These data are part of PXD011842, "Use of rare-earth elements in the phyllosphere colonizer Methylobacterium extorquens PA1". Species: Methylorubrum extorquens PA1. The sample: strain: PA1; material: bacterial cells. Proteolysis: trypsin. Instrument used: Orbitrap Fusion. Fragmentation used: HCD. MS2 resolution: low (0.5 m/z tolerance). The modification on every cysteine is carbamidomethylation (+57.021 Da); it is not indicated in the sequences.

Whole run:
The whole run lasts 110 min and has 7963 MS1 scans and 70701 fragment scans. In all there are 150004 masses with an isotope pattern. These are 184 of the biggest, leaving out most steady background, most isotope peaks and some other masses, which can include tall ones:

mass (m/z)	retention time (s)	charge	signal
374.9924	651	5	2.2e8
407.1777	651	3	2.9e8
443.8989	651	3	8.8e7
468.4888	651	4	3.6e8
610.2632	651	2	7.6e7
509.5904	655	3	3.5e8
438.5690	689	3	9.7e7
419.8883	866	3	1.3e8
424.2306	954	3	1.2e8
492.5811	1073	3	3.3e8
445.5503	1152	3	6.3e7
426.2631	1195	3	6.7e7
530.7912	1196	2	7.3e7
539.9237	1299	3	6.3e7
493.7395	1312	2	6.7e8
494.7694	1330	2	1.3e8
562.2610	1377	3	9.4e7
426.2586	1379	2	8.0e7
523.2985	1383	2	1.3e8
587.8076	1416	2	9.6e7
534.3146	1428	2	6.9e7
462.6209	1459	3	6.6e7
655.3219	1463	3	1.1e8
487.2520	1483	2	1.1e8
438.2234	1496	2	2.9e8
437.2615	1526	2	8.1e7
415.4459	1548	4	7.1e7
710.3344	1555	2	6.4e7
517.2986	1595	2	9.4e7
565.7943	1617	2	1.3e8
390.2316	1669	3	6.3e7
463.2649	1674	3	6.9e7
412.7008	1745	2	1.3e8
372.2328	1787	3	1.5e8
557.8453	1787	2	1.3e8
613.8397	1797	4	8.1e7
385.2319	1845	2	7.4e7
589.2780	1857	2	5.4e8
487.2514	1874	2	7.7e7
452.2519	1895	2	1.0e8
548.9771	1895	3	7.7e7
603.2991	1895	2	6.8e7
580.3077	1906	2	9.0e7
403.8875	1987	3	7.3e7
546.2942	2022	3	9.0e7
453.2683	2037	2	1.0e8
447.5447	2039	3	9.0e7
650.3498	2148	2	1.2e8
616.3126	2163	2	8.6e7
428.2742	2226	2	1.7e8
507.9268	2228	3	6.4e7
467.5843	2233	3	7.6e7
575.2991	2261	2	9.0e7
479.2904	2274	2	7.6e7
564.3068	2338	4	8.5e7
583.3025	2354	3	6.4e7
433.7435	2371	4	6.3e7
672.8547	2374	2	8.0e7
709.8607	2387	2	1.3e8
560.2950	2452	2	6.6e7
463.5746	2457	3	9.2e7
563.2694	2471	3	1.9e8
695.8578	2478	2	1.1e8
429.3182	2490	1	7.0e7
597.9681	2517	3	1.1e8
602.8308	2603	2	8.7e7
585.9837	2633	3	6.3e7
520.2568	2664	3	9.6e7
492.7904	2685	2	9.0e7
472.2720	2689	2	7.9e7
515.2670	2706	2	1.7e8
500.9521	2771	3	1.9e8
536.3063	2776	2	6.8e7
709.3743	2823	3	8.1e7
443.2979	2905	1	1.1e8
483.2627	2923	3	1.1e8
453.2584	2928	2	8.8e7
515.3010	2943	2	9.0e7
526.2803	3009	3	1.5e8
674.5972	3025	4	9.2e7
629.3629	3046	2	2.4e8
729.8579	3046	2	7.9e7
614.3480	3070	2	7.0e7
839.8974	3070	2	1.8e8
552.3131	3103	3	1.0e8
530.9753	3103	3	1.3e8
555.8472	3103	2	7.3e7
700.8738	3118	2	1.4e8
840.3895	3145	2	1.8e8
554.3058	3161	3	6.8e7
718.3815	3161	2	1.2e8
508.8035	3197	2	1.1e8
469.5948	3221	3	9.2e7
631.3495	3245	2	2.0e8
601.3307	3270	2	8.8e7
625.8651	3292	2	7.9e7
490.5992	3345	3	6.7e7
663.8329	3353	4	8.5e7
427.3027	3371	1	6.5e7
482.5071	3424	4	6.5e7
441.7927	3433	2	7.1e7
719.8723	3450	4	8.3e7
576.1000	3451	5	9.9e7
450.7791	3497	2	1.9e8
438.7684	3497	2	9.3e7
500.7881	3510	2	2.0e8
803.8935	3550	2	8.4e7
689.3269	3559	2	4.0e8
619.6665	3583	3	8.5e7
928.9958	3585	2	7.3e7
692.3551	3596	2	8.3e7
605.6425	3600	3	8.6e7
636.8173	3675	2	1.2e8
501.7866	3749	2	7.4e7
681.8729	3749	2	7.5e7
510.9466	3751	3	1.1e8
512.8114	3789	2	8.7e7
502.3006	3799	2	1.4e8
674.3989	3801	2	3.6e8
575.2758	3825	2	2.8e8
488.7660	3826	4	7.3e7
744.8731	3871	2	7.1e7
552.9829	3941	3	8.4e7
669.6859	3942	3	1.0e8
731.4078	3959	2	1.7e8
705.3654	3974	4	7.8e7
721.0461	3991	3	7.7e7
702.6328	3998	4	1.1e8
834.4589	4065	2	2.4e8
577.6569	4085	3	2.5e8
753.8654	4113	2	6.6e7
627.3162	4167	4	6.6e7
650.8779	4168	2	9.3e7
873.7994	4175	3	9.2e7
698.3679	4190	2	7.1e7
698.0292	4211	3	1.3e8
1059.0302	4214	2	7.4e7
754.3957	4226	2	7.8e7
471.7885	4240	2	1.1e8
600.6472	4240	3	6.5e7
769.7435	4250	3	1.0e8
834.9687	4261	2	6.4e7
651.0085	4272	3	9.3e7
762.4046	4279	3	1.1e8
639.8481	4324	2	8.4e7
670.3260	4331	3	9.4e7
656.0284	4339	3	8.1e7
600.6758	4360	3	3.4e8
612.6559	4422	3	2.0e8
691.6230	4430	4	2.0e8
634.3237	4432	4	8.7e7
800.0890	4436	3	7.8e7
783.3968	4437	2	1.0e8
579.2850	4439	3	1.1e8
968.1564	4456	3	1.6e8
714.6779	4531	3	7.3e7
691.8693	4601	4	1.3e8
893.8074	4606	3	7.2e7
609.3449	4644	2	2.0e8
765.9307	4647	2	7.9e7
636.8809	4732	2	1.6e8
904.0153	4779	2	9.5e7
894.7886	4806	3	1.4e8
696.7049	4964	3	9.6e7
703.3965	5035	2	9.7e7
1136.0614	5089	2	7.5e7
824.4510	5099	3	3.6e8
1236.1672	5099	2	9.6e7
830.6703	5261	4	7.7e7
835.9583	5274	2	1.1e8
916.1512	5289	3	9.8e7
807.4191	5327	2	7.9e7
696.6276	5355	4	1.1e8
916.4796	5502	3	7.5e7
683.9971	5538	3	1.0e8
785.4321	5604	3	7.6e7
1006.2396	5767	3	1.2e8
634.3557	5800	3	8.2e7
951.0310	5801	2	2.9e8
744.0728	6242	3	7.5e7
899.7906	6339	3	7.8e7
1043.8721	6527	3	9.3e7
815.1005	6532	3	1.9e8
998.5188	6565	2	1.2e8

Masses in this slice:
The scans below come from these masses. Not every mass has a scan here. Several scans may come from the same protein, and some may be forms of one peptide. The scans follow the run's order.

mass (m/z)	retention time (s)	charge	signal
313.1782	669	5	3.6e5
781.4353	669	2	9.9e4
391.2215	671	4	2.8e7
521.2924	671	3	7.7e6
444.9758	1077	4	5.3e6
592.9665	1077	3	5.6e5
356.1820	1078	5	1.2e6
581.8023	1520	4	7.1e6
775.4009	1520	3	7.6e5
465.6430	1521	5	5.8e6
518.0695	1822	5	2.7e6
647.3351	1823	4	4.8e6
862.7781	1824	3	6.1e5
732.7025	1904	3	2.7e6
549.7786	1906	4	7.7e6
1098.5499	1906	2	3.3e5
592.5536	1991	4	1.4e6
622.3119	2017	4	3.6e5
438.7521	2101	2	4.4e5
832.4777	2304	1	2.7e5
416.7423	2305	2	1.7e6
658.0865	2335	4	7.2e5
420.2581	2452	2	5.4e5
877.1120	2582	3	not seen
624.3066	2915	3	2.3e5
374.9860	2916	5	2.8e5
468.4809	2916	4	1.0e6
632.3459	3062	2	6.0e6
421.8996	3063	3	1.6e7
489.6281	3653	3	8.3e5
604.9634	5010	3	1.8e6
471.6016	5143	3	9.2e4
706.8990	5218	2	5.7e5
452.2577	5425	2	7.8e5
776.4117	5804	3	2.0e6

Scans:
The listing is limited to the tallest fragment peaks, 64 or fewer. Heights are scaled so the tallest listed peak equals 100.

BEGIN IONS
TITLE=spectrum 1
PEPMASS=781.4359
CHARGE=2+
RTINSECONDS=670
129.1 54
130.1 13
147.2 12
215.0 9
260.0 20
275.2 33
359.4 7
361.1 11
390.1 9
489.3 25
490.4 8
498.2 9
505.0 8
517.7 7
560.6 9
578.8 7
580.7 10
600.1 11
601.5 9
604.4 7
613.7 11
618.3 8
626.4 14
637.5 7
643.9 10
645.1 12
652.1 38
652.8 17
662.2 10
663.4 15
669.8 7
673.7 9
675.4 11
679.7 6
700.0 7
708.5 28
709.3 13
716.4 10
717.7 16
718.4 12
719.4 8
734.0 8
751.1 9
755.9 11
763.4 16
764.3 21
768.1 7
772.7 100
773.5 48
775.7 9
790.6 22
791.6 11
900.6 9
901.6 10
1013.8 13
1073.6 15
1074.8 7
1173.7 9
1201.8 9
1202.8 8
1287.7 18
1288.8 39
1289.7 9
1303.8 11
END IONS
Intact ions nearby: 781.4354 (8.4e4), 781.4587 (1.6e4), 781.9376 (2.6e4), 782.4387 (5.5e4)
Fragment assignments:
147.2,y_1 +K
275.2,y_2 +K
489.3,y_4 +VD
604.4,y_5 +D
675.4,y_6 +A
900.6,y_8 +KP
1013.8,y_9 +L
1201.8,y_11 +TS
601.5,y_11^2
652.1,y_12^2 +T
361.1,b_3 +MKT
790.6,b_7
1073.6,b_10 +PAD
1287.7,b_12 +VD
708.5,b_13^2 +K
129.1,y_1-18
772.7,precursor-18^2
490.4,y_4 13C
791.6,b_7 13C
1074.8,b_10 13C
1202.8,y_11 13C
Proposed peptides:
  MKTTSLKPADVDKK (confidence 99%)
From: Large ribosomal subunit protein uL13 (rplM, A9W605, Methylorubrum extorquens)

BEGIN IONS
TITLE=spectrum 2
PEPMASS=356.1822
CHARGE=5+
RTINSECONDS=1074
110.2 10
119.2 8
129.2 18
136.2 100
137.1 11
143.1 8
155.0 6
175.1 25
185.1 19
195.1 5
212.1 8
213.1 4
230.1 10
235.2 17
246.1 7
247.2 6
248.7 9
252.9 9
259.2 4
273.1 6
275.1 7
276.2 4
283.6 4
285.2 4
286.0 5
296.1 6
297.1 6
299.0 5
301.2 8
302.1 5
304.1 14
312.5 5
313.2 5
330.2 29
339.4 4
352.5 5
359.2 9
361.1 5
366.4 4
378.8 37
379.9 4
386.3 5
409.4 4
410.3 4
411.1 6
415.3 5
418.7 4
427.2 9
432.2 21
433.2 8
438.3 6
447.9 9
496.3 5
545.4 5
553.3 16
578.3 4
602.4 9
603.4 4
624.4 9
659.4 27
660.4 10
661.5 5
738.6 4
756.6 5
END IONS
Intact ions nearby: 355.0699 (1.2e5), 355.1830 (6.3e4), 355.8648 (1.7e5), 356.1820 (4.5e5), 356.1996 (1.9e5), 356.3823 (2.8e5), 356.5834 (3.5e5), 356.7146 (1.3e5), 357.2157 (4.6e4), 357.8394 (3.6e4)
Fragment assignments:
175.1,y_1 +R
304.1,y_2 +E
432.2,y_3 +K
545.4,y_4 +I
602.4,y_5 +G
659.4,y_6 +G
330.2,y_6^2
756.6,y_7 +P
378.8,y_7^2
252.9,y_7^3
235.2,a_2
110.2,immonium H
136.2,immonium Y
433.2,y_3 13C
603.4,y_5 13C
660.4,y_6 13C
Proposed peptides:
  VYYHHTGYPGGIKER (confidence 99%)
From: Large ribosomal subunit protein uL13 (rplM, A9W605, Methylorubrum extorquens)

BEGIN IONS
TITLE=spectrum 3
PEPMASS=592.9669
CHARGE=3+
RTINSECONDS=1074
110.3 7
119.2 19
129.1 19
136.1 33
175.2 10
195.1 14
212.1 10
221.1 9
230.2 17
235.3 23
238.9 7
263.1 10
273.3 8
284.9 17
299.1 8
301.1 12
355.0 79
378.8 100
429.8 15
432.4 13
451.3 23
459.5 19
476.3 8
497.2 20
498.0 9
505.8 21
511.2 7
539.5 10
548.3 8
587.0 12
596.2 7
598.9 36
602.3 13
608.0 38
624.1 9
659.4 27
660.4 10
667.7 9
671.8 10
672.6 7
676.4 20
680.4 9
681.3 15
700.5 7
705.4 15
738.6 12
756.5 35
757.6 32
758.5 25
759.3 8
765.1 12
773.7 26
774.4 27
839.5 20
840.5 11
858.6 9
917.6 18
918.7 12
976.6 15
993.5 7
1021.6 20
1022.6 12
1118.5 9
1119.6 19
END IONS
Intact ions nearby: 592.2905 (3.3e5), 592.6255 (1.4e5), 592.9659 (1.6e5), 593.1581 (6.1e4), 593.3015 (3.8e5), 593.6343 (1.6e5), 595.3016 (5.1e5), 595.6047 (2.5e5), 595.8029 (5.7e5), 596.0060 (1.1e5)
Same neutral mass as scan 2, at another charge and at about the same time. The peaks in common include that scan's y_1, y_3, y_5, y_6, y_7 and y_7^2.
Fragment assignments:
175.2,y_1 +R
432.4,y_3 +KE
602.3,y_5 +GI
659.4,y_6 +G
756.5,y_7 +P
378.8,y_7^2
976.6,y_9 +GY
539.5,y_10^2 +T
608.0,y_11^2 +H
676.4,y_12^2 +H
505.8,y_13^3 +Y
839.5,y_14^2 +Y
263.1,b_2 +VY
700.5,b_5 +YHH
429.8,b_7^2 +TG
1021.6,b_8 +Y
511.2,b_8^2
1118.5,b_9 +P
598.9,y_11-18^2
235.3,a_2
993.5,a_8
451.3,y_8-18^2 or y_12^3
587.0,precursor-18^3
110.3,immonium H
136.1,immonium Y
660.4,y_6 13C
1022.6,b_8 13C
Proposed peptides:
  VYYHHTGYPGGIKER (confidence 99%)
From: Large ribosomal subunit protein uL13 (rplM, A9W605, Methylorubrum extorquens)

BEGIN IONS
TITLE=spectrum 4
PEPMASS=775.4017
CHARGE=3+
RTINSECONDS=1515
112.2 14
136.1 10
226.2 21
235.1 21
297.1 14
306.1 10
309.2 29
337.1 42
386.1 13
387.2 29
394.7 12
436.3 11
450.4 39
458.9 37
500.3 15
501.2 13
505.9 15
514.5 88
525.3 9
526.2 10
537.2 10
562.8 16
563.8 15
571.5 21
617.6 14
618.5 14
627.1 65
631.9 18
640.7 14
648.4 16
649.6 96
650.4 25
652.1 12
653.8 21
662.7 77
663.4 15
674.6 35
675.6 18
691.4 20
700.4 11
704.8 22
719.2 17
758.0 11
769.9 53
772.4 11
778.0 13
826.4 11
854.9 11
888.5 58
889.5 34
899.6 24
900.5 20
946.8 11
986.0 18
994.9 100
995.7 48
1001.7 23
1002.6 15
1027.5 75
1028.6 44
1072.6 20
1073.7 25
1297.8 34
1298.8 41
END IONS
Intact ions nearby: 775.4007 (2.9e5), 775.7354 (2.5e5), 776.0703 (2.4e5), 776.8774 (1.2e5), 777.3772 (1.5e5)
Fragment assignments:
617.6,y_5
674.6,y_6 +G
888.5,y_8 +DV
1001.7,y_9 +L
1072.6,y_10 +A
1297.8,y_12 +PQ
649.6,y_12^2
994.9,y_18^2
337.1,b_4
571.5,b_6 +PH
700.4,b_7 +E
899.6,b_9 +AQ
450.4,b_9^2
1027.5,b_10 +Q
514.5,b_10^2
562.8,b_11^2 +P
627.1,b_12^2 +Q
662.7,b_13^2 +A
719.2,b_14^2 +L
826.4,b_16^2 +DV
854.9,b_17^2 +G
309.2,a_4 or y_5^2
769.9,precursor-18^3
675.6,y_6 13C
889.5,y_8 13C
1002.6,y_9 13C
1028.6,b_10 13C
Proposed peptides:
  GAAHPHEAQQPQALDVGSLNRK (confidence 99%)
From: Large ribosomal subunit protein uL13 (rplM, A9W605, Methylorubrum extorquens)

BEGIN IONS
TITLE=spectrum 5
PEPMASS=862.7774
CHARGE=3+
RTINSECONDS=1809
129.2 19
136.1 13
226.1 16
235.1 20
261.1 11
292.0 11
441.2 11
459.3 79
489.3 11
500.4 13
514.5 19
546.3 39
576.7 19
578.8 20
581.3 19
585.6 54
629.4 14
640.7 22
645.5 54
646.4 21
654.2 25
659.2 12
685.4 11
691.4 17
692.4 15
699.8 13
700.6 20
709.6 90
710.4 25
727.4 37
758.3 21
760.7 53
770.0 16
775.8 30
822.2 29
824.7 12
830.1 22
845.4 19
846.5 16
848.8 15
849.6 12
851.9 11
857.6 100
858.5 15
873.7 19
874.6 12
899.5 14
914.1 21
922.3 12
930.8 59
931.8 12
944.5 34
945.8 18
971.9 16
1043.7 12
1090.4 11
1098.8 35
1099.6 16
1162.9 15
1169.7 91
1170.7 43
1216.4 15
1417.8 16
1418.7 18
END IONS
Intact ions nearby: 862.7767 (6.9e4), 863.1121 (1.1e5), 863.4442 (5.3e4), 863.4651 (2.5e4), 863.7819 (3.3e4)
Fragment assignments:
489.3,y_4
546.3,y_5 +G
944.5,y_9
1169.7,y_11 +PQ
585.6,y_11^2
930.8,y_17^2
1098.8,y_21^2
1162.9,y_22^2 +K
775.8,y_22^3
830.1,y_23^3 +Y
727.4,b_7
581.3,b_11^2
1417.8,b_13 +QQ
709.6,b_13^2
758.3,b_14^2 +P
822.2,b_15^2 +Q
857.6,b_16^2 +A
914.1,b_17^2 +L
971.9,b_18^2 +D
710.4,b_7-17
235.1,a_2
645.5,b_12^2 or y_6
136.1,immonium Y
1170.7,y_11 13C
1418.7,b_13 13C
Proposed peptides:
  VYKGAAHPHEAQQPQALDVGSLNR (confidence 99%)
From: Large ribosomal subunit protein uL13 (rplM, A9W605, Methylorubrum extorquens)

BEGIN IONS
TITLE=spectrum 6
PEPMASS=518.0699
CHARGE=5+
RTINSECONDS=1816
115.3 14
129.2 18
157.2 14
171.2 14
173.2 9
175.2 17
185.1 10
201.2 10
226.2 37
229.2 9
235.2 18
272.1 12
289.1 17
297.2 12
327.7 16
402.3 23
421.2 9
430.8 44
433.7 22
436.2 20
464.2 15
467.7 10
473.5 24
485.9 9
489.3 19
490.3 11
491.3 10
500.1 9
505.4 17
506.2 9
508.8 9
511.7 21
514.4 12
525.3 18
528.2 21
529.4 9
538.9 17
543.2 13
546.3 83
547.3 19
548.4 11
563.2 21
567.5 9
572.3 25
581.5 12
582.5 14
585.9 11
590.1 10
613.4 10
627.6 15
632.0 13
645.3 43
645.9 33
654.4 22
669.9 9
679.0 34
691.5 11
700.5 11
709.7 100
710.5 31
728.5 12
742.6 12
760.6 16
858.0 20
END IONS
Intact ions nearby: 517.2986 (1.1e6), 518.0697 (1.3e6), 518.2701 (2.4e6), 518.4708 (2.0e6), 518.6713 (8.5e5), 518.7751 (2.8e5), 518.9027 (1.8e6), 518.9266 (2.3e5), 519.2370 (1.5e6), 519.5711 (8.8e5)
The same neutral mass as scan 5, at another charge and at about the same time. The peaks in common include scan 5's b_11^2, b_13^2, y_4 and y_5.
Fragment assignments:
175.2,y_1 +R
289.1,y_2 +N
402.3,y_3 +L
489.3,y_4 +S
546.3,y_5 +G
760.6,y_7 +DV
581.5,b_11^2
430.8,b_12^3 +Q
709.7,b_13^2 +Q
157.2,y_1-18
235.2,a_2
645.3,y_6 or b_12^2
547.3,y_5 13C
Proposed peptides:
  VYKGAAHPHEAQQPQALDVGSLNR (confidence 99%)
From: Large ribosomal subunit protein uL13 (rplM, A9W605, Methylorubrum extorquens)

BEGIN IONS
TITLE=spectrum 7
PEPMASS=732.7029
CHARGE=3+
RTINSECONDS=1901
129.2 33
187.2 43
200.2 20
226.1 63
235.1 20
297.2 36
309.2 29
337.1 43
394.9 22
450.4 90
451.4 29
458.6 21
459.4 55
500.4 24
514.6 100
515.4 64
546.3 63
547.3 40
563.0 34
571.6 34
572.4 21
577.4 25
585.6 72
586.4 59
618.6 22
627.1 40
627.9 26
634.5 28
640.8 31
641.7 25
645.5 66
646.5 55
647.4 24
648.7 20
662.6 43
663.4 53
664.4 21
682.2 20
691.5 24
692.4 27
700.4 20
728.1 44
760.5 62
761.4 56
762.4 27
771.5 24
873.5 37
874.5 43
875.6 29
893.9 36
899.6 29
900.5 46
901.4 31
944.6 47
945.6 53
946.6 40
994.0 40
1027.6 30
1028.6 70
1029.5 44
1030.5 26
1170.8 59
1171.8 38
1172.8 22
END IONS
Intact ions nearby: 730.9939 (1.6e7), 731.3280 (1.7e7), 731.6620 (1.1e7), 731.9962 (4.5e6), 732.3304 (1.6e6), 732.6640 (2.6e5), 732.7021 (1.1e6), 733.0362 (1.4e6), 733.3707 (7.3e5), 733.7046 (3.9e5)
Compared with scan 4, the neutral mass is about 128.10 Da lighter. Recurring here: scan 4's b_7, b_9, b_9^2, b_10, b_10^2, b_11^2, b_12^2 and b_13^2. Moved by the same mass, divided by the ion's charge: that scan's y_6 to 546.3 (y_5 here), y_8 to 760.5 (y_7 here), y_9 to 873.5 (y_8 here), y_10 to 944.6 (y_9 here), y_12^2 to 585.6 (y_11^2 here).
Fragment assignments:
546.3,y_5
645.5,y_6 +V
760.5,y_7 +D
873.5,y_8 +L
944.6,y_9 +A
585.6,y_11^2 +PQ
129.2,b_2 +GA
200.2,b_3 +A
337.1,b_4 +H
700.4,b_7 +PHE
771.5,b_8 +A
899.6,b_9 +Q
450.4,b_9^2
1027.6,b_10 +Q
514.6,b_10^2
563.0,b_11^2 +P
627.1,b_12^2 +Q
662.6,b_13^2 +A
309.2,a_4
Proposed peptides:
  GAAHPHEAQQPQALDVGSLNR (confidence 99%)
From: Large ribosomal subunit protein uL13 (rplM, A9W605, Methylorubrum extorquens)

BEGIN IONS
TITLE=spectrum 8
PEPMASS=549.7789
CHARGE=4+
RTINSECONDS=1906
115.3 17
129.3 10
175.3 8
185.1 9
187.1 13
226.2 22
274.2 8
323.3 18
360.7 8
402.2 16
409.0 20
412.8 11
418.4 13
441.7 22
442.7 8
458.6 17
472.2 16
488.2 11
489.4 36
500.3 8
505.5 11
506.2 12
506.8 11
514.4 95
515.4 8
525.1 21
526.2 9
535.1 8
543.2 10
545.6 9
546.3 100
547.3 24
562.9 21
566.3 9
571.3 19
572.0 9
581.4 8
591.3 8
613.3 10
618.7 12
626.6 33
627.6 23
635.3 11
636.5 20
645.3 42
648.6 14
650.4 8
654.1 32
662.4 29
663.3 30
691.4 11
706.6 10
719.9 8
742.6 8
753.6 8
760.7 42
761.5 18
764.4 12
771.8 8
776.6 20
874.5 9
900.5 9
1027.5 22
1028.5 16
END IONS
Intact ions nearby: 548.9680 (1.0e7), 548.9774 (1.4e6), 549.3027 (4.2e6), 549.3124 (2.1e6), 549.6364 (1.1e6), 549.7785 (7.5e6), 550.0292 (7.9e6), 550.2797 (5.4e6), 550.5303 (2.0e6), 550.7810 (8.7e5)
Same neutral mass as scan 7, at another charge and at about the same time. The peaks in common include scan 7's b_10, b_10^2, b_11^2, b_13^2, y_5, y_6 and y_7.
Fragment assignments:
175.3,y_1 +R
402.2,y_3 +LN
489.4,y_4 +S
546.3,y_5 +G
645.3,y_6 +V
323.3,y_6^2
760.7,y_7 +D
571.3,b_6
1027.5,b_10
514.4,b_10^2
562.9,b_11^2 +P
626.6,b_12^2 +Q
662.4,b_13^2 +A
776.6,b_15^2 +LD
472.2,y_4-17
547.3,y_5 13C
761.5,y_7 13C
1028.5,b_10 13C
Proposed peptides:
  GAAHPHEAQQPQALDVGSLNR (confidence 99%)
From: Large ribosomal subunit protein uL13 (rplM, A9W605, Methylorubrum extorquens)

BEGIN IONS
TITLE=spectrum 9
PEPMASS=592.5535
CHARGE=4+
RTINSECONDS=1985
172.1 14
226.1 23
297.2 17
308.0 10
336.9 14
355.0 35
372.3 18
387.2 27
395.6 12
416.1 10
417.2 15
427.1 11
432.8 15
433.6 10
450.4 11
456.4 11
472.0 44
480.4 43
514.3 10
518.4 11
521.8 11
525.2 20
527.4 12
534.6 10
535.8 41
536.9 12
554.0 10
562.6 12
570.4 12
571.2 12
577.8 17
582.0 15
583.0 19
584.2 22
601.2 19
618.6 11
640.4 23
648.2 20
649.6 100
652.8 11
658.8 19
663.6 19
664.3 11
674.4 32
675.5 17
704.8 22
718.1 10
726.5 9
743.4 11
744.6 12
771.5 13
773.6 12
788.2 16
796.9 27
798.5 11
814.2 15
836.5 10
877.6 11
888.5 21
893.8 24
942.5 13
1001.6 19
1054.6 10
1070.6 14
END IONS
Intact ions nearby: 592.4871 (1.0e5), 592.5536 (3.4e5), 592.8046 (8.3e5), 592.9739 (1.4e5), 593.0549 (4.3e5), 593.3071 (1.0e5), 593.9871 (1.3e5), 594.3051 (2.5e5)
Relative to scan 4, this peptide measures about 43.00 Da heavier. Recurring here: that scan's y_6, y_8, y_9 and y_12^2. Shifted by that mass, divided by the ion's charge: scan 4's b_7 to 743.4, b_9 to 942.5, b_9^2 to 472.0, b_10 to 1070.6, b_10^2 to 535.8.
Fragment assignments:
417.2,y_3 +NRK
674.4,y_6 +GSL
773.6,y_7 +V
888.5,y_8 +D
1001.6,y_9 +L
601.2,y_11^2 +QA
649.6,y_12^2 +P
877.6,y_16^2
172.1,b_2 +(+43.01)-GA
743.4,b_7
372.3,b_7^2
814.2,b_8 +A
942.5,b_9 +Q
472.0,b_9^2
1070.6,b_10 +Q
535.8,b_10^2
648.2,b_12^2 +PQ
675.5,y_6 13C
Proposed peptides:
  (+43.01)-GAAHPHEAQQPQALDVGSLNRK (confidence 75%)
From: Large ribosomal subunit protein uL13 (rplM, A9W605, Methylorubrum extorquens), if the peptide is right

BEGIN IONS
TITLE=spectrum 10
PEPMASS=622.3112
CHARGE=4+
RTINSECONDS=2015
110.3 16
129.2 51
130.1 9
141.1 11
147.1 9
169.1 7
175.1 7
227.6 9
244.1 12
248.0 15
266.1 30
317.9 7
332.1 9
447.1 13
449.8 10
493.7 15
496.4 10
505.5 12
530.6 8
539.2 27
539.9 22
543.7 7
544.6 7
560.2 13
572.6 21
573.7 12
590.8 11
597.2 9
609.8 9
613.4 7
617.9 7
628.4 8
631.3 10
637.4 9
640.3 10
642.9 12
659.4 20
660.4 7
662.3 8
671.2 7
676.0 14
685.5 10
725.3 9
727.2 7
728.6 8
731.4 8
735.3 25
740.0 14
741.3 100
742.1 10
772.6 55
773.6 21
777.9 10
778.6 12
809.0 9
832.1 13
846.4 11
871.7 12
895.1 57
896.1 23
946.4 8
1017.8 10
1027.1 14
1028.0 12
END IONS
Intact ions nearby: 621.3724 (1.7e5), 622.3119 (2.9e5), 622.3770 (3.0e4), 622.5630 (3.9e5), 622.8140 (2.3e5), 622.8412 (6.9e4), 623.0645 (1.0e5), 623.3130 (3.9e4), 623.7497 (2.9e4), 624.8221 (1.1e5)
Fragment assignments:
147.1,y_1 +K
447.1,y_4 +NAD
560.2,y_5 +I
659.4,y_6 +V
772.6,y_7 +I
590.8,y_11^2
671.2,y_12^2 +C
728.6,y_13^2 +D
777.9,y_14^2 +V
846.4,y_15^2 +H
895.1,y_16^2 +P
1027.1,y_18^2 +YT
741.3,y_20^3 +PA
266.1,b_2 +HK
740.0,b_13^2
129.2,y_1-18
597.2,b_5 or y_16^3
617.9,precursor-18^4
660.4,y_6 13C
773.6,y_7 13C
Proposed peptides:
  HKPAYTPHVDCGDHVIVINADK (confidence 99%)
From: Large ribosomal subunit protein uL13 (rplM, A9W605, Methylorubrum extorquens)

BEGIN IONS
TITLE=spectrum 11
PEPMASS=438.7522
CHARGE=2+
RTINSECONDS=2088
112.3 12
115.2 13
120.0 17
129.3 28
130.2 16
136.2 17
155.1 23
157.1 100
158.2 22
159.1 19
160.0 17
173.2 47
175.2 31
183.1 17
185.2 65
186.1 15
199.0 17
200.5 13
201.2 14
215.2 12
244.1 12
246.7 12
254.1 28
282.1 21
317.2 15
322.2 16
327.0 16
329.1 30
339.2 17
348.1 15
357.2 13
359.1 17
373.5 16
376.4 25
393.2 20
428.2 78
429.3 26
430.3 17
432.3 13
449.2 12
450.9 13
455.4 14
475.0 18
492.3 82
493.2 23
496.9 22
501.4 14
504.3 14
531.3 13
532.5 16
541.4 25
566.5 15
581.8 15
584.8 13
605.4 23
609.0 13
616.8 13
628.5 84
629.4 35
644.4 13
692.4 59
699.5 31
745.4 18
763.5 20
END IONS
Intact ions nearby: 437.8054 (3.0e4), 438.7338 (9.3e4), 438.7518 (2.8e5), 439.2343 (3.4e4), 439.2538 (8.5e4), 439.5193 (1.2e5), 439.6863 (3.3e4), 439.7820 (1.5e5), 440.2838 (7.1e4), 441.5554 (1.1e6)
Fragment assignments:
175.2,y_1 +R
322.2,y_2 +M(+15.99)
393.2,y_3 +A
492.3,y_4 +V
246.7,y_4^2
605.4,y_5 +I
692.4,y_6 +S
763.5,y_7 +A
185.2,b_2 +LA
244.1,a_3
157.1,a_2 or y_1-18
493.2,y_4 13C
Proposed peptides:
  LASIVAM(+15.99)R (confidence 99%)
From: Large ribosomal subunit protein uL13 (rplM, A9W605, Methylorubrum extorquens)

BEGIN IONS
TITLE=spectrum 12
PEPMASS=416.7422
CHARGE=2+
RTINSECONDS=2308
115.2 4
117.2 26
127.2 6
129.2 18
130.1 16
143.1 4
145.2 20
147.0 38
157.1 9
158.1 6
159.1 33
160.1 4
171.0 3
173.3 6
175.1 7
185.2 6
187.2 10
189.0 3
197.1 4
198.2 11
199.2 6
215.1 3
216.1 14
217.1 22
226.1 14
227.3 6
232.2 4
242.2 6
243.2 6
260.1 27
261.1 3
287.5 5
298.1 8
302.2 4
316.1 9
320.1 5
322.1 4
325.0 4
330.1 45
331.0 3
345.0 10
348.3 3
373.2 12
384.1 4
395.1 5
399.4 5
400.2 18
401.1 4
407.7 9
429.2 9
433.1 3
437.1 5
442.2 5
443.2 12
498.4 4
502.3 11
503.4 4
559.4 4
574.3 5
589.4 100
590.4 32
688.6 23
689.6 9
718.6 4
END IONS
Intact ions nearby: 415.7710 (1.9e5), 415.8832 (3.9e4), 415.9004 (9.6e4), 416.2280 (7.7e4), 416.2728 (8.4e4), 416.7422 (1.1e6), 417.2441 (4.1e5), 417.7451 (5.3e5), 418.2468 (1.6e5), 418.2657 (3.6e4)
Fragment assignments:
147.0,y_1 +K
260.1,y_2 +L
373.2,y_3 +L
502.3,y_4 +E
589.4,y_5 +S
688.6,y_6 +V
345.0,y_6^2
145.2,b_2 +GS
129.2,y_1-18
242.2,y_2-18
226.1,b_3-18
442.2,b_5-18
117.2,a_2
216.1,a_3
407.7,precursor-18^2
503.4,y_4 13C
590.4,y_5 13C
689.6,y_6 13C
Proposed peptides:
  GSVSELLK (confidence 99%)
From: Phenylalanine--tRNA ligase alpha subunit (pheS, A0A2N9AUF0, Methylorubrum extorquens)

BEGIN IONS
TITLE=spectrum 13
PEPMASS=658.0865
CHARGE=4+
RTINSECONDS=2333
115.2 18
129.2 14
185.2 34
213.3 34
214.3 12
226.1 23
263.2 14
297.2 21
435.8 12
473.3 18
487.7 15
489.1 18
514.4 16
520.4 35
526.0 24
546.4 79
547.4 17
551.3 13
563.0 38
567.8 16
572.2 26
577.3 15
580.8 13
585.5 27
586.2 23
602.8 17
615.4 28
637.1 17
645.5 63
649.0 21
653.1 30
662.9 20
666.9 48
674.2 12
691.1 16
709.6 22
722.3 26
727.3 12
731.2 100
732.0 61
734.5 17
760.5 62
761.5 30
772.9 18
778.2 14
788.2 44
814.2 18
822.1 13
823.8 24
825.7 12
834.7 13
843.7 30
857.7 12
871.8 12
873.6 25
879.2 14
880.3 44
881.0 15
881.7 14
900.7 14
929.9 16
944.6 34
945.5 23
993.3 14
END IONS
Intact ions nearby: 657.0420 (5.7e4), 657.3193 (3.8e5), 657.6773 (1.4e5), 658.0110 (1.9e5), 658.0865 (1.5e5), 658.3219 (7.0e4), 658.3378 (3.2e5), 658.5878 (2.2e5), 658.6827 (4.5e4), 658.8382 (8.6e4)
Fragment assignments:
546.4,y_5
645.5,y_6 +V
760.5,y_7 +D
873.6,y_8 +L
944.6,y_9 +A
585.5,y_11^2 +PQ
263.2,b_2 +VY
666.9,b_12^2
731.2,b_13^2 +Q
520.4,b_14^3 +P
843.7,b_15^2 +Q
563.0,b_15^3
879.2,b_16^2 +A
993.3,b_18^2 +LD
615.4,b_6-18
547.4,y_5 13C
761.5,y_7 13C
945.5,y_9 13C
Proposed peptides:
  VYK(+43.01)GAAHPHEAQQPQALDVGSLNR (confidence 45%)
  (+43.01)-VYKGAAHPHEAQQPQALDVGSLNR (confidence 25%)
The peaks do not settle the modification site.
From: Large ribosomal subunit protein uL13 (rplM, A9W605, Methylorubrum extorquens), if the peptide is right

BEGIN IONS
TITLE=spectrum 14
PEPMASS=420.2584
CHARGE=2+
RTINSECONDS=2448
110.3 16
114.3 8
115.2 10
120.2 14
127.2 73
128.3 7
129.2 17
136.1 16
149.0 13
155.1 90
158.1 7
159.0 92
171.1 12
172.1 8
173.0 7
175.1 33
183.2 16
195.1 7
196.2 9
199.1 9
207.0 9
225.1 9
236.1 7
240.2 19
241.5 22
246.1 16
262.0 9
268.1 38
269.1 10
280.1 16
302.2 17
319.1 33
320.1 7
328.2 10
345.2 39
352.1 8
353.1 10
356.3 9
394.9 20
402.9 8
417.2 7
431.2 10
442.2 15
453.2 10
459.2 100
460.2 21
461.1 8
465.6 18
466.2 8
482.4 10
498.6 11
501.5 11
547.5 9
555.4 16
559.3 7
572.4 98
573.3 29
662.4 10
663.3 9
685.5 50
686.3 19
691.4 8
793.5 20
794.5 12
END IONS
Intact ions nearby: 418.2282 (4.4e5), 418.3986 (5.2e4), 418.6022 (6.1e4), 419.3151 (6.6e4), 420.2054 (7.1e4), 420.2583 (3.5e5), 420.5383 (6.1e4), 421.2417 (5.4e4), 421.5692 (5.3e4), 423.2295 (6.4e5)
Fragment assignments:
175.1,y_1 +R
345.2,y_3 +GL
459.2,y_4 +N
572.4,y_5 +I
685.5,y_6 +L
155.1,b_2 +GP
268.1,b_3 +L
158.1,y_1-17
328.2,y_3-17
555.4,y_5-17
127.2,a_2
240.2,a_3
460.2,y_4 13C
573.3,y_5 13C
686.3,y_6 13C
Proposed peptides:
  GPLINGLR (confidence 99%)
From: Phenylalanine--tRNA ligase alpha subunit (pheS, A0A2N9AUF0, Methylorubrum extorquens)

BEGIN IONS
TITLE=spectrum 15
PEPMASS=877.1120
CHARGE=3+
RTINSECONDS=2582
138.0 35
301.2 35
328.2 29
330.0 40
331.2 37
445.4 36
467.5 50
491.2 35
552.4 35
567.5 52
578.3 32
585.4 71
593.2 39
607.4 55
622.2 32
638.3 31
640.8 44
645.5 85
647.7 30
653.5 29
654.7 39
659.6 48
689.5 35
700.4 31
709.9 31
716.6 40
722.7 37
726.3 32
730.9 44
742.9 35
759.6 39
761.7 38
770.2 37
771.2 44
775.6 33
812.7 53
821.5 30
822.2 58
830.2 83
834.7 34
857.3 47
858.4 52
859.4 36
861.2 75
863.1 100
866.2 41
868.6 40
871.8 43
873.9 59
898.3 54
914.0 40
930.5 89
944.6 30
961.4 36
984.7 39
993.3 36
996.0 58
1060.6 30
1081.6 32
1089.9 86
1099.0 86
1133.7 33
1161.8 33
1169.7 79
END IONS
Fragment assignments:
645.5,y_6
944.6,y_9 +ALD
1169.7,y_11 +PQ
930.5,y_17^2
1099.0,y_21^2
1133.7,b_10
567.5,b_10^2
730.9,b_13^2 +AQQ
993.3,b_18^2
Proposed peptides:
  (+43.01)-VYKGAAHPHEAQQPQALDVGSLNR (confidence 35%)
From: Large ribosomal subunit protein uL13 (rplM, A9W605, Methylorubrum extorquens), if the peptide is right

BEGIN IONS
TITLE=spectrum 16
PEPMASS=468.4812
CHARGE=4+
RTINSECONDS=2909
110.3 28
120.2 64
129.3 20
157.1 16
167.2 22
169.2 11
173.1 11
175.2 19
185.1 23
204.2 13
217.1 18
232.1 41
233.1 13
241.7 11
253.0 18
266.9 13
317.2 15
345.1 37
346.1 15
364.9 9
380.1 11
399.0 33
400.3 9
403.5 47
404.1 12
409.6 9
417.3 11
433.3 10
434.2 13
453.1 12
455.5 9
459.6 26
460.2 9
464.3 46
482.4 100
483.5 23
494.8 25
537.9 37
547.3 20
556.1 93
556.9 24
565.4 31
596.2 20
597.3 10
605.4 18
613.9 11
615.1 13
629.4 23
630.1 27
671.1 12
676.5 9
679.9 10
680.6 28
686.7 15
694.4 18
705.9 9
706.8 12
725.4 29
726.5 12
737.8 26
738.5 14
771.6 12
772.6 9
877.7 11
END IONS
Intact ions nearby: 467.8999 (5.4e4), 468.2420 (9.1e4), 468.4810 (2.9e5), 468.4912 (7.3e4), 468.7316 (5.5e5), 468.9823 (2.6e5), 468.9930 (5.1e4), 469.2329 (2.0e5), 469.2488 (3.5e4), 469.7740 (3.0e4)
Fragment assignments:
175.2,y_1 +R
232.1,y_2 +G
345.1,y_3 +L
241.7,y_4^2 +H
694.4,y_6 +PD
556.1,y_9^2 +FLR
679.9,y_11^2 +TF
537.9,y_13^3 +HD
380.1,b_3-18
596.2,b_5-18
482.4,y_8^2 or y_4
120.2,immonium F
Proposed peptides:
  EMHDTFFLRPDHLGR (confidence 99%)
From: Phenylalanine--tRNA ligase alpha subunit (pheS, A0A2N9AUF0, Methylorubrum extorquens)

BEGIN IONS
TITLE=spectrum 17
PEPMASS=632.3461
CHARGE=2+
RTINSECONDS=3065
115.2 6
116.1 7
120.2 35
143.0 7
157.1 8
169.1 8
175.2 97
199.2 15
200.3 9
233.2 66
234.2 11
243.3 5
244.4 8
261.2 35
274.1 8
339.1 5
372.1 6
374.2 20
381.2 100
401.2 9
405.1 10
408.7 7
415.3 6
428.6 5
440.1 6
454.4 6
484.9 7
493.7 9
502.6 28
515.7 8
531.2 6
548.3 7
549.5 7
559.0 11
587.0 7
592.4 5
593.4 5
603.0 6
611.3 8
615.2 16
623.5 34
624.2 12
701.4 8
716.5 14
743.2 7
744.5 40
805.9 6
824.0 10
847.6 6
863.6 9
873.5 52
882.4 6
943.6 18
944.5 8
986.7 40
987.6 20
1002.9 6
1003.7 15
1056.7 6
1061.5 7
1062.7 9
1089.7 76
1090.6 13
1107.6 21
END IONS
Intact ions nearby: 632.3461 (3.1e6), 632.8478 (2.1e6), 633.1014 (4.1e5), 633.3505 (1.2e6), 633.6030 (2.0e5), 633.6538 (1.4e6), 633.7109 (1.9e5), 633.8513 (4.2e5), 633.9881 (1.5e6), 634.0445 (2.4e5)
Fragment assignments:
175.2,y_1 +R
401.2,y_3 +PE
548.3,y_4 +F
381.2,y_6^2 +GR
1003.7,y_8 +LE
502.6,y_8^2
559.0,y_9^2 +I
261.2,b_2 +FI
374.2,b_3 +L
716.5,b_6 +EGR
863.6,b_7 +F
1089.7,b_9 +PE
157.1,y_1-18
531.2,y_4-17
243.3,b_2-18
943.6,b_8-17
233.2,a_2
623.5,precursor-18^2
624.2,precursor-17^2
944.5,b_8-17 13C
1090.6,b_9 13C
Proposed peptides:
  FILEGRFPER (confidence 99%)
From: Large ribosomal subunit protein uL13 (rplM, A9W605, Methylorubrum extorquens)

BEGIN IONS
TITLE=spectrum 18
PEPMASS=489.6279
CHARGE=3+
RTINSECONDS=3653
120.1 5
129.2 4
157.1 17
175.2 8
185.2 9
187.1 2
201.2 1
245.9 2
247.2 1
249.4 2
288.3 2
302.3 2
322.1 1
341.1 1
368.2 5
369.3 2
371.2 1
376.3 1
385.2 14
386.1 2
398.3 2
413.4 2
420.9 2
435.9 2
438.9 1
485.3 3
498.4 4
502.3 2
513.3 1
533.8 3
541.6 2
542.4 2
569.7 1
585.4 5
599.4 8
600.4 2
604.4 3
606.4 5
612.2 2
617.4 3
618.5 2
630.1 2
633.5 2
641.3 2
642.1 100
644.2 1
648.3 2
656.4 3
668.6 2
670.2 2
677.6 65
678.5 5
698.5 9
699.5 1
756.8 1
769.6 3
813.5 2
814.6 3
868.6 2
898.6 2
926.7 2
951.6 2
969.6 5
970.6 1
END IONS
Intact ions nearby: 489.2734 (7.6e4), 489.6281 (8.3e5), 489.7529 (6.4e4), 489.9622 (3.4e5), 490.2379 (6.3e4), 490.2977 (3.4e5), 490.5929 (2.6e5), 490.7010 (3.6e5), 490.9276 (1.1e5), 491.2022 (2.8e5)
Fragment assignments:
175.2,y_1 +R
498.4,y_4 +LPL
599.4,y_5 +T
698.5,y_6 +V
606.4,y_10^2
642.1,y_11^2 +A
677.6,y_12^2 +A
185.2,b_2 +LA
769.6,b_7
969.6,b_9 +VT
485.3,b_9^2
951.6,b_9-18
157.1,a_2 or y_1-18
600.4,y_5 13C
699.5,y_6 13C
970.6,b_9 13C
Proposed peptides:
  LAAERIDVTLPLR (confidence 99%)
From: Phenylalanine--tRNA ligase alpha subunit (pheS, A0A2N9AUF0, Methylorubrum extorquens)

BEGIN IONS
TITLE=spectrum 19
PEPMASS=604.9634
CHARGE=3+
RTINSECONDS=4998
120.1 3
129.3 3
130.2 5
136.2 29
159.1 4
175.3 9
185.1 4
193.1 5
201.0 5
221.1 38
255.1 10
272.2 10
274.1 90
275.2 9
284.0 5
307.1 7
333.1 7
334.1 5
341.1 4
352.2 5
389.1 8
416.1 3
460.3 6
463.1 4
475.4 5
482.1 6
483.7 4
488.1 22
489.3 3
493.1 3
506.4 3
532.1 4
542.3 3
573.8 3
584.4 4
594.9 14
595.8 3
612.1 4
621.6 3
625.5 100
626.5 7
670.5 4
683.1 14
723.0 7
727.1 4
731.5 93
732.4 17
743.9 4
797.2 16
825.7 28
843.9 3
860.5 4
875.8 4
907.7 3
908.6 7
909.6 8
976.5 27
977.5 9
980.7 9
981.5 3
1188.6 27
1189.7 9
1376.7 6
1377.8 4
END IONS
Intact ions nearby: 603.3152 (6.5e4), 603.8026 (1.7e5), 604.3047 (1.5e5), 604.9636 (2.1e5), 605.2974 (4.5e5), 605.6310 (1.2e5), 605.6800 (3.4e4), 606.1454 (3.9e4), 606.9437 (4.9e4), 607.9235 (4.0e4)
Fragment assignments:
175.3,y_1 +R
274.1,y_2 +V
389.1,y_3 +D
460.3,y_4 +A
980.7,y_8
625.5,y_10^2 +LR
683.1,y_11^2 +D
731.5,y_12^2 +P
488.1,y_12^3
797.2,y_13^2 +M
825.7,y_14^2 +G
221.1,b_2 +YG
352.2,b_3 +M
193.1,a_2
120.1,immonium F
136.2,immonium Y
981.5,y_8 13C
Proposed peptides:
  YGMPDLRPFFEADVR (confidence 99%)
From: Phenylalanine--tRNA ligase alpha subunit (pheS, A0A2N9AUF0, Methylorubrum extorquens)

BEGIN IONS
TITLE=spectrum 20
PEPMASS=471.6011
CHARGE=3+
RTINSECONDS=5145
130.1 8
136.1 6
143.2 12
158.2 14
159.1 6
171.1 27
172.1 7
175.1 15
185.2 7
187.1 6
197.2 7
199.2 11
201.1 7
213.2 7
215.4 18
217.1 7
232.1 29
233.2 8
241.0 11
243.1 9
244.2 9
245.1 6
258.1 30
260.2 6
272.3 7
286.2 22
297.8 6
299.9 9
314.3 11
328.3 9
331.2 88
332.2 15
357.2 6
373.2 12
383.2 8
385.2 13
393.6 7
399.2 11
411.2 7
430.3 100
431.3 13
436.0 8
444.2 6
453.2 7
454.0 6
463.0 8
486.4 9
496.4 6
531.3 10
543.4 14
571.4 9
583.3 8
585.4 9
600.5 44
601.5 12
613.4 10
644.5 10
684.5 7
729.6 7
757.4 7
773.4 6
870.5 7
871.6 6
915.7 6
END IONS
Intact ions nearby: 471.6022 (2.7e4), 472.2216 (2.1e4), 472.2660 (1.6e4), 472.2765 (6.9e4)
Fragment assignments:
175.1,y_1 +R
232.1,y_2 +G
331.2,y_3 +V
430.3,y_4 +V
543.4,y_5 +L
272.3,y_5^2
600.5,y_6 +G
729.6,y_7 +E
286.2,b_2 +WV
385.2,b_3 +V
613.4,b_5 +ID
684.5,b_6 +A
870.5,b_8 +EG
314.3,y_3-17
431.3,y_4 13C
601.5,y_6 13C
Proposed peptides:
  WVVIDAEGLVVGR (confidence 99%)
From: Large ribosomal subunit protein uL13 (rplM, A9W605, Methylorubrum extorquens)

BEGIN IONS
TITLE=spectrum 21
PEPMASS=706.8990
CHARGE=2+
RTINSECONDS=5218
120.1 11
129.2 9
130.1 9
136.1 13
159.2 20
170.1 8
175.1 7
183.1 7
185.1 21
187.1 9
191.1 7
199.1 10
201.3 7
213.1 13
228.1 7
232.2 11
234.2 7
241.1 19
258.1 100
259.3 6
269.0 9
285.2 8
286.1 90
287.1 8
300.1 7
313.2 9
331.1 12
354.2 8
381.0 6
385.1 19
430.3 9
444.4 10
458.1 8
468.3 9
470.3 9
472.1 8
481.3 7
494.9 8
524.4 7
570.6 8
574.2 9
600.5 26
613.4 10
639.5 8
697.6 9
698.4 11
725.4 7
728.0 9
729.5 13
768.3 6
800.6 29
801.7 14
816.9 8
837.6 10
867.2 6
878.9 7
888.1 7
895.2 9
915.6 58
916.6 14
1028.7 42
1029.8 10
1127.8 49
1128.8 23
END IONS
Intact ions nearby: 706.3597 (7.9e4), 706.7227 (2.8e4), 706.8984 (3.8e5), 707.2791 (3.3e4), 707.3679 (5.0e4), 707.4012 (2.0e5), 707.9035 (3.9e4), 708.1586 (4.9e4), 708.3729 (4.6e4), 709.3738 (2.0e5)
The same neutral mass as scan 20, in a different charge state. The peaks in common include scan 20's b_3, b_5, y_1, y_2, y_3, y_4, y_6 and y_7.
Fragment assignments:
175.1,y_1 +R
232.2,y_2 +G
331.1,y_3 +V
430.3,y_4 +V
600.5,y_6 +GL
729.5,y_7 +E
800.6,y_8 +A
915.6,y_9 +D
1028.7,y_10 +I
1127.8,y_11 +V
286.1,b_2 +WV
385.1,b_3 +V
613.4,b_5 +ID
313.2,y_3-18
258.1,a_2
470.3,a_4
801.7,y_8 13C
916.6,y_9 13C
1029.8,y_10 13C
1128.8,y_11 13C
Proposed peptides:
  WVVIDAEGLVVGR (confidence 99%)
From: Large ribosomal subunit protein uL13 (rplM, A9W605, Methylorubrum extorquens)

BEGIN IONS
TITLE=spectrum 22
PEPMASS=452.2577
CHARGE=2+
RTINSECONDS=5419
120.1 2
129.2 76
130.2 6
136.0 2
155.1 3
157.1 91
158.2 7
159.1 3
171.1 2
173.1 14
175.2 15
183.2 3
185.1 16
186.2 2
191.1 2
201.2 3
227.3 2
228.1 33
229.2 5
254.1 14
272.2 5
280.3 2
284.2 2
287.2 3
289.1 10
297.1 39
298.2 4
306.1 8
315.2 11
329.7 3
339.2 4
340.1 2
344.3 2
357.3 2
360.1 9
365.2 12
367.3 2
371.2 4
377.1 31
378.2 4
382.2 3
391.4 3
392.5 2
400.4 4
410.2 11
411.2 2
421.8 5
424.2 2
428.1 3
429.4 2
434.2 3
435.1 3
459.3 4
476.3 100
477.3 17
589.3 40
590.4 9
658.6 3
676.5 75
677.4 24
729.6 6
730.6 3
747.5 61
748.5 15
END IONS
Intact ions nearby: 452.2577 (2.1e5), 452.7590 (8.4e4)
Fragment assignments:
175.2,y_1 +R
306.1,y_2 +M
377.1,y_3 +A
476.3,y_4 +V
589.3,y_5 +I
676.5,y_6 +S
747.5,y_7 +A
157.1,b_1 +(+43.01)-L
228.1,b_2 +A
315.2,b_3 +S
289.1,y_2-17
459.3,y_4-17
365.2,y_7-18^2
297.1,b_3-18
410.2,b_4-18
129.2,a_1
287.2,a_3
378.2,y_3 13C
411.2,b_4-18 13C
477.3,y_4 13C
590.4,y_5 13C
677.4,y_6 13C
748.5,y_7 13C
Proposed peptides:
  (+43.01)-LASIVAMR (confidence 85%)
From: Large ribosomal subunit protein uL13 (rplM, A9W605, Methylorubrum extorquens)

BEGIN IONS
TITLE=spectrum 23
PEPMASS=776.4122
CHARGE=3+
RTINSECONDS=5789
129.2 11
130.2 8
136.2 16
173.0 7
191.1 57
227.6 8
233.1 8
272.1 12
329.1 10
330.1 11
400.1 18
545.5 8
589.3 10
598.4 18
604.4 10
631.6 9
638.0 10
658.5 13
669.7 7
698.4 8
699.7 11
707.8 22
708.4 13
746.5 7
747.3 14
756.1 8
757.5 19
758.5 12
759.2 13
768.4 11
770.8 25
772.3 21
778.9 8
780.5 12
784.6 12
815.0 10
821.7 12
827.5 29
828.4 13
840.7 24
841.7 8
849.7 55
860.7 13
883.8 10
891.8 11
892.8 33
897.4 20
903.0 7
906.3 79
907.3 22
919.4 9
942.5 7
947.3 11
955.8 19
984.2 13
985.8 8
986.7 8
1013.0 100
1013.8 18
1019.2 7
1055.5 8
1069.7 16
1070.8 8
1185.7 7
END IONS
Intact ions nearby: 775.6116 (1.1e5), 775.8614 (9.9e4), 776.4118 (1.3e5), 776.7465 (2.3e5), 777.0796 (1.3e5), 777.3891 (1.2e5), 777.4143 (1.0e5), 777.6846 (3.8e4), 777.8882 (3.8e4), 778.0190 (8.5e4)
Fragment assignments:
191.1,y_2 +TA
698.4,y_14^2
545.5,b_8^2
707.8,b_11^2 +PID
757.5,b_12^2 +V
849.7,b_14^2 +PS
906.3,b_15^2 +L
604.4,b_15^3
955.8,b_16^2 +V
984.2,b_17^2 +G
1013.0,b_18^2 +G
173.0,y_2-18
400.1,y_5-18
768.4,b_6-18
272.1,a_2
136.2,immonium Y
Proposed peptides:
  WLEHYGFRPIDVPSLVGGLTA (confidence 99%)
From: Phenylalanine--tRNA ligase alpha subunit (pheS, A0A2N9AUF0, Methylorubrum extorquens)

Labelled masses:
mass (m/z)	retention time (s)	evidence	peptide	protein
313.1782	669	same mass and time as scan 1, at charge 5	MKTTSLKPADVDKK	rplM
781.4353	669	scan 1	MKTTSLKPADVDKK	rplM
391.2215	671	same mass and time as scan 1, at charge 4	MKTTSLKPADVDKK	rplM
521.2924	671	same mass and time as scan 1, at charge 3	MKTTSLKPADVDKK	rplM
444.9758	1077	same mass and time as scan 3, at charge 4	VYYHHTGYPGGIKER	rplM
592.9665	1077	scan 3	VYYHHTGYPGGIKER	rplM
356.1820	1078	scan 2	VYYHHTGYPGGIKER	rplM
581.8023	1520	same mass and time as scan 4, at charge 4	GAAHPHEAQQPQALDVGSLNRK	rplM
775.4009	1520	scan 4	GAAHPHEAQQPQALDVGSLNRK	rplM
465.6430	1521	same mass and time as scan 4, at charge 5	GAAHPHEAQQPQALDVGSLNRK	rplM
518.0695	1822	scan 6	VYKGAAHPHEAQQPQALDVGSLNR	rplM
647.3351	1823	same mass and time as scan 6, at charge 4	VYKGAAHPHEAQQPQALDVGSLNR	rplM
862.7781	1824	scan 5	VYKGAAHPHEAQQPQALDVGSLNR	rplM
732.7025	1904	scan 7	GAAHPHEAQQPQALDVGSLNR	rplM
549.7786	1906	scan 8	GAAHPHEAQQPQALDVGSLNR	rplM
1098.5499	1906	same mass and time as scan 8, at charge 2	GAAHPHEAQQPQALDVGSLNR	rplM
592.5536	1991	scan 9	(+43.01)-GAAHPHEAQQPQALDVGSLNRK (uncertain)	rplM, if the peptide is right
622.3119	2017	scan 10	HKPAYTPHVDCGDHVIVINADK	rplM
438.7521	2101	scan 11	LASIVAM(+15.99)R	rplM
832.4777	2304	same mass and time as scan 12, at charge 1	GSVSELLK	pheS
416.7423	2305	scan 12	GSVSELLK	pheS
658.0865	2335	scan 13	VYK(+43.01)GAAHPHEAQQPQALDVGSLNR (only a guess)	rplM, if the peptide is right
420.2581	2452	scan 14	GPLINGLR	pheS
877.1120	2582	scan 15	(+43.01)-VYKGAAHPHEAQQPQALDVGSLNR (only a guess)	rplM, if the peptide is right
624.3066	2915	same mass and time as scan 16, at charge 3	EMHDTFFLRPDHLGR	pheS
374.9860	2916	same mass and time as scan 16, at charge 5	EMHDTFFLRPDHLGR	pheS
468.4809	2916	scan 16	EMHDTFFLRPDHLGR	pheS
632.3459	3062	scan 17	FILEGRFPER	rplM
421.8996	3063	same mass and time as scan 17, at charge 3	FILEGRFPER	rplM
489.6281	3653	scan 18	LAAERIDVTLPLR	pheS
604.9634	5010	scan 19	YGMPDLRPFFEADVR	pheS
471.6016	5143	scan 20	WVVIDAEGLVVGR	rplM
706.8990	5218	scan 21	WVVIDAEGLVVGR	rplM
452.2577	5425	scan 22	(+43.01)-LASIVAMR	rplM
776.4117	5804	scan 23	WLEHYGFRPIDVPSLVGGLTA	pheS

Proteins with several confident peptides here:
- Scans 1, 2, 3, 4, 5, 6, 7, 8, 10, 11, 17, 20, 21 and 22: 9 peptides of Large ribosomal subunit protein uL13 (rplM, A9W605, Methylorubrum extorquens). These scans cover residues 1-35, 40-61, 73-87, 91-100 and 125-149 of its 153 residues. Scans 9, 13 and 15 may belong here too.
- Scans 12, 14, 16, 18, 19 and 23: 6 peptides of Phenylalanine--tRNA ligase alpha subunit (pheS, A0A2N9AUF0, Methylorubrum extorquens). These scans cover residues 35-42, 56-63, 86-98, 154-168 and 324-359 of its 359 residues.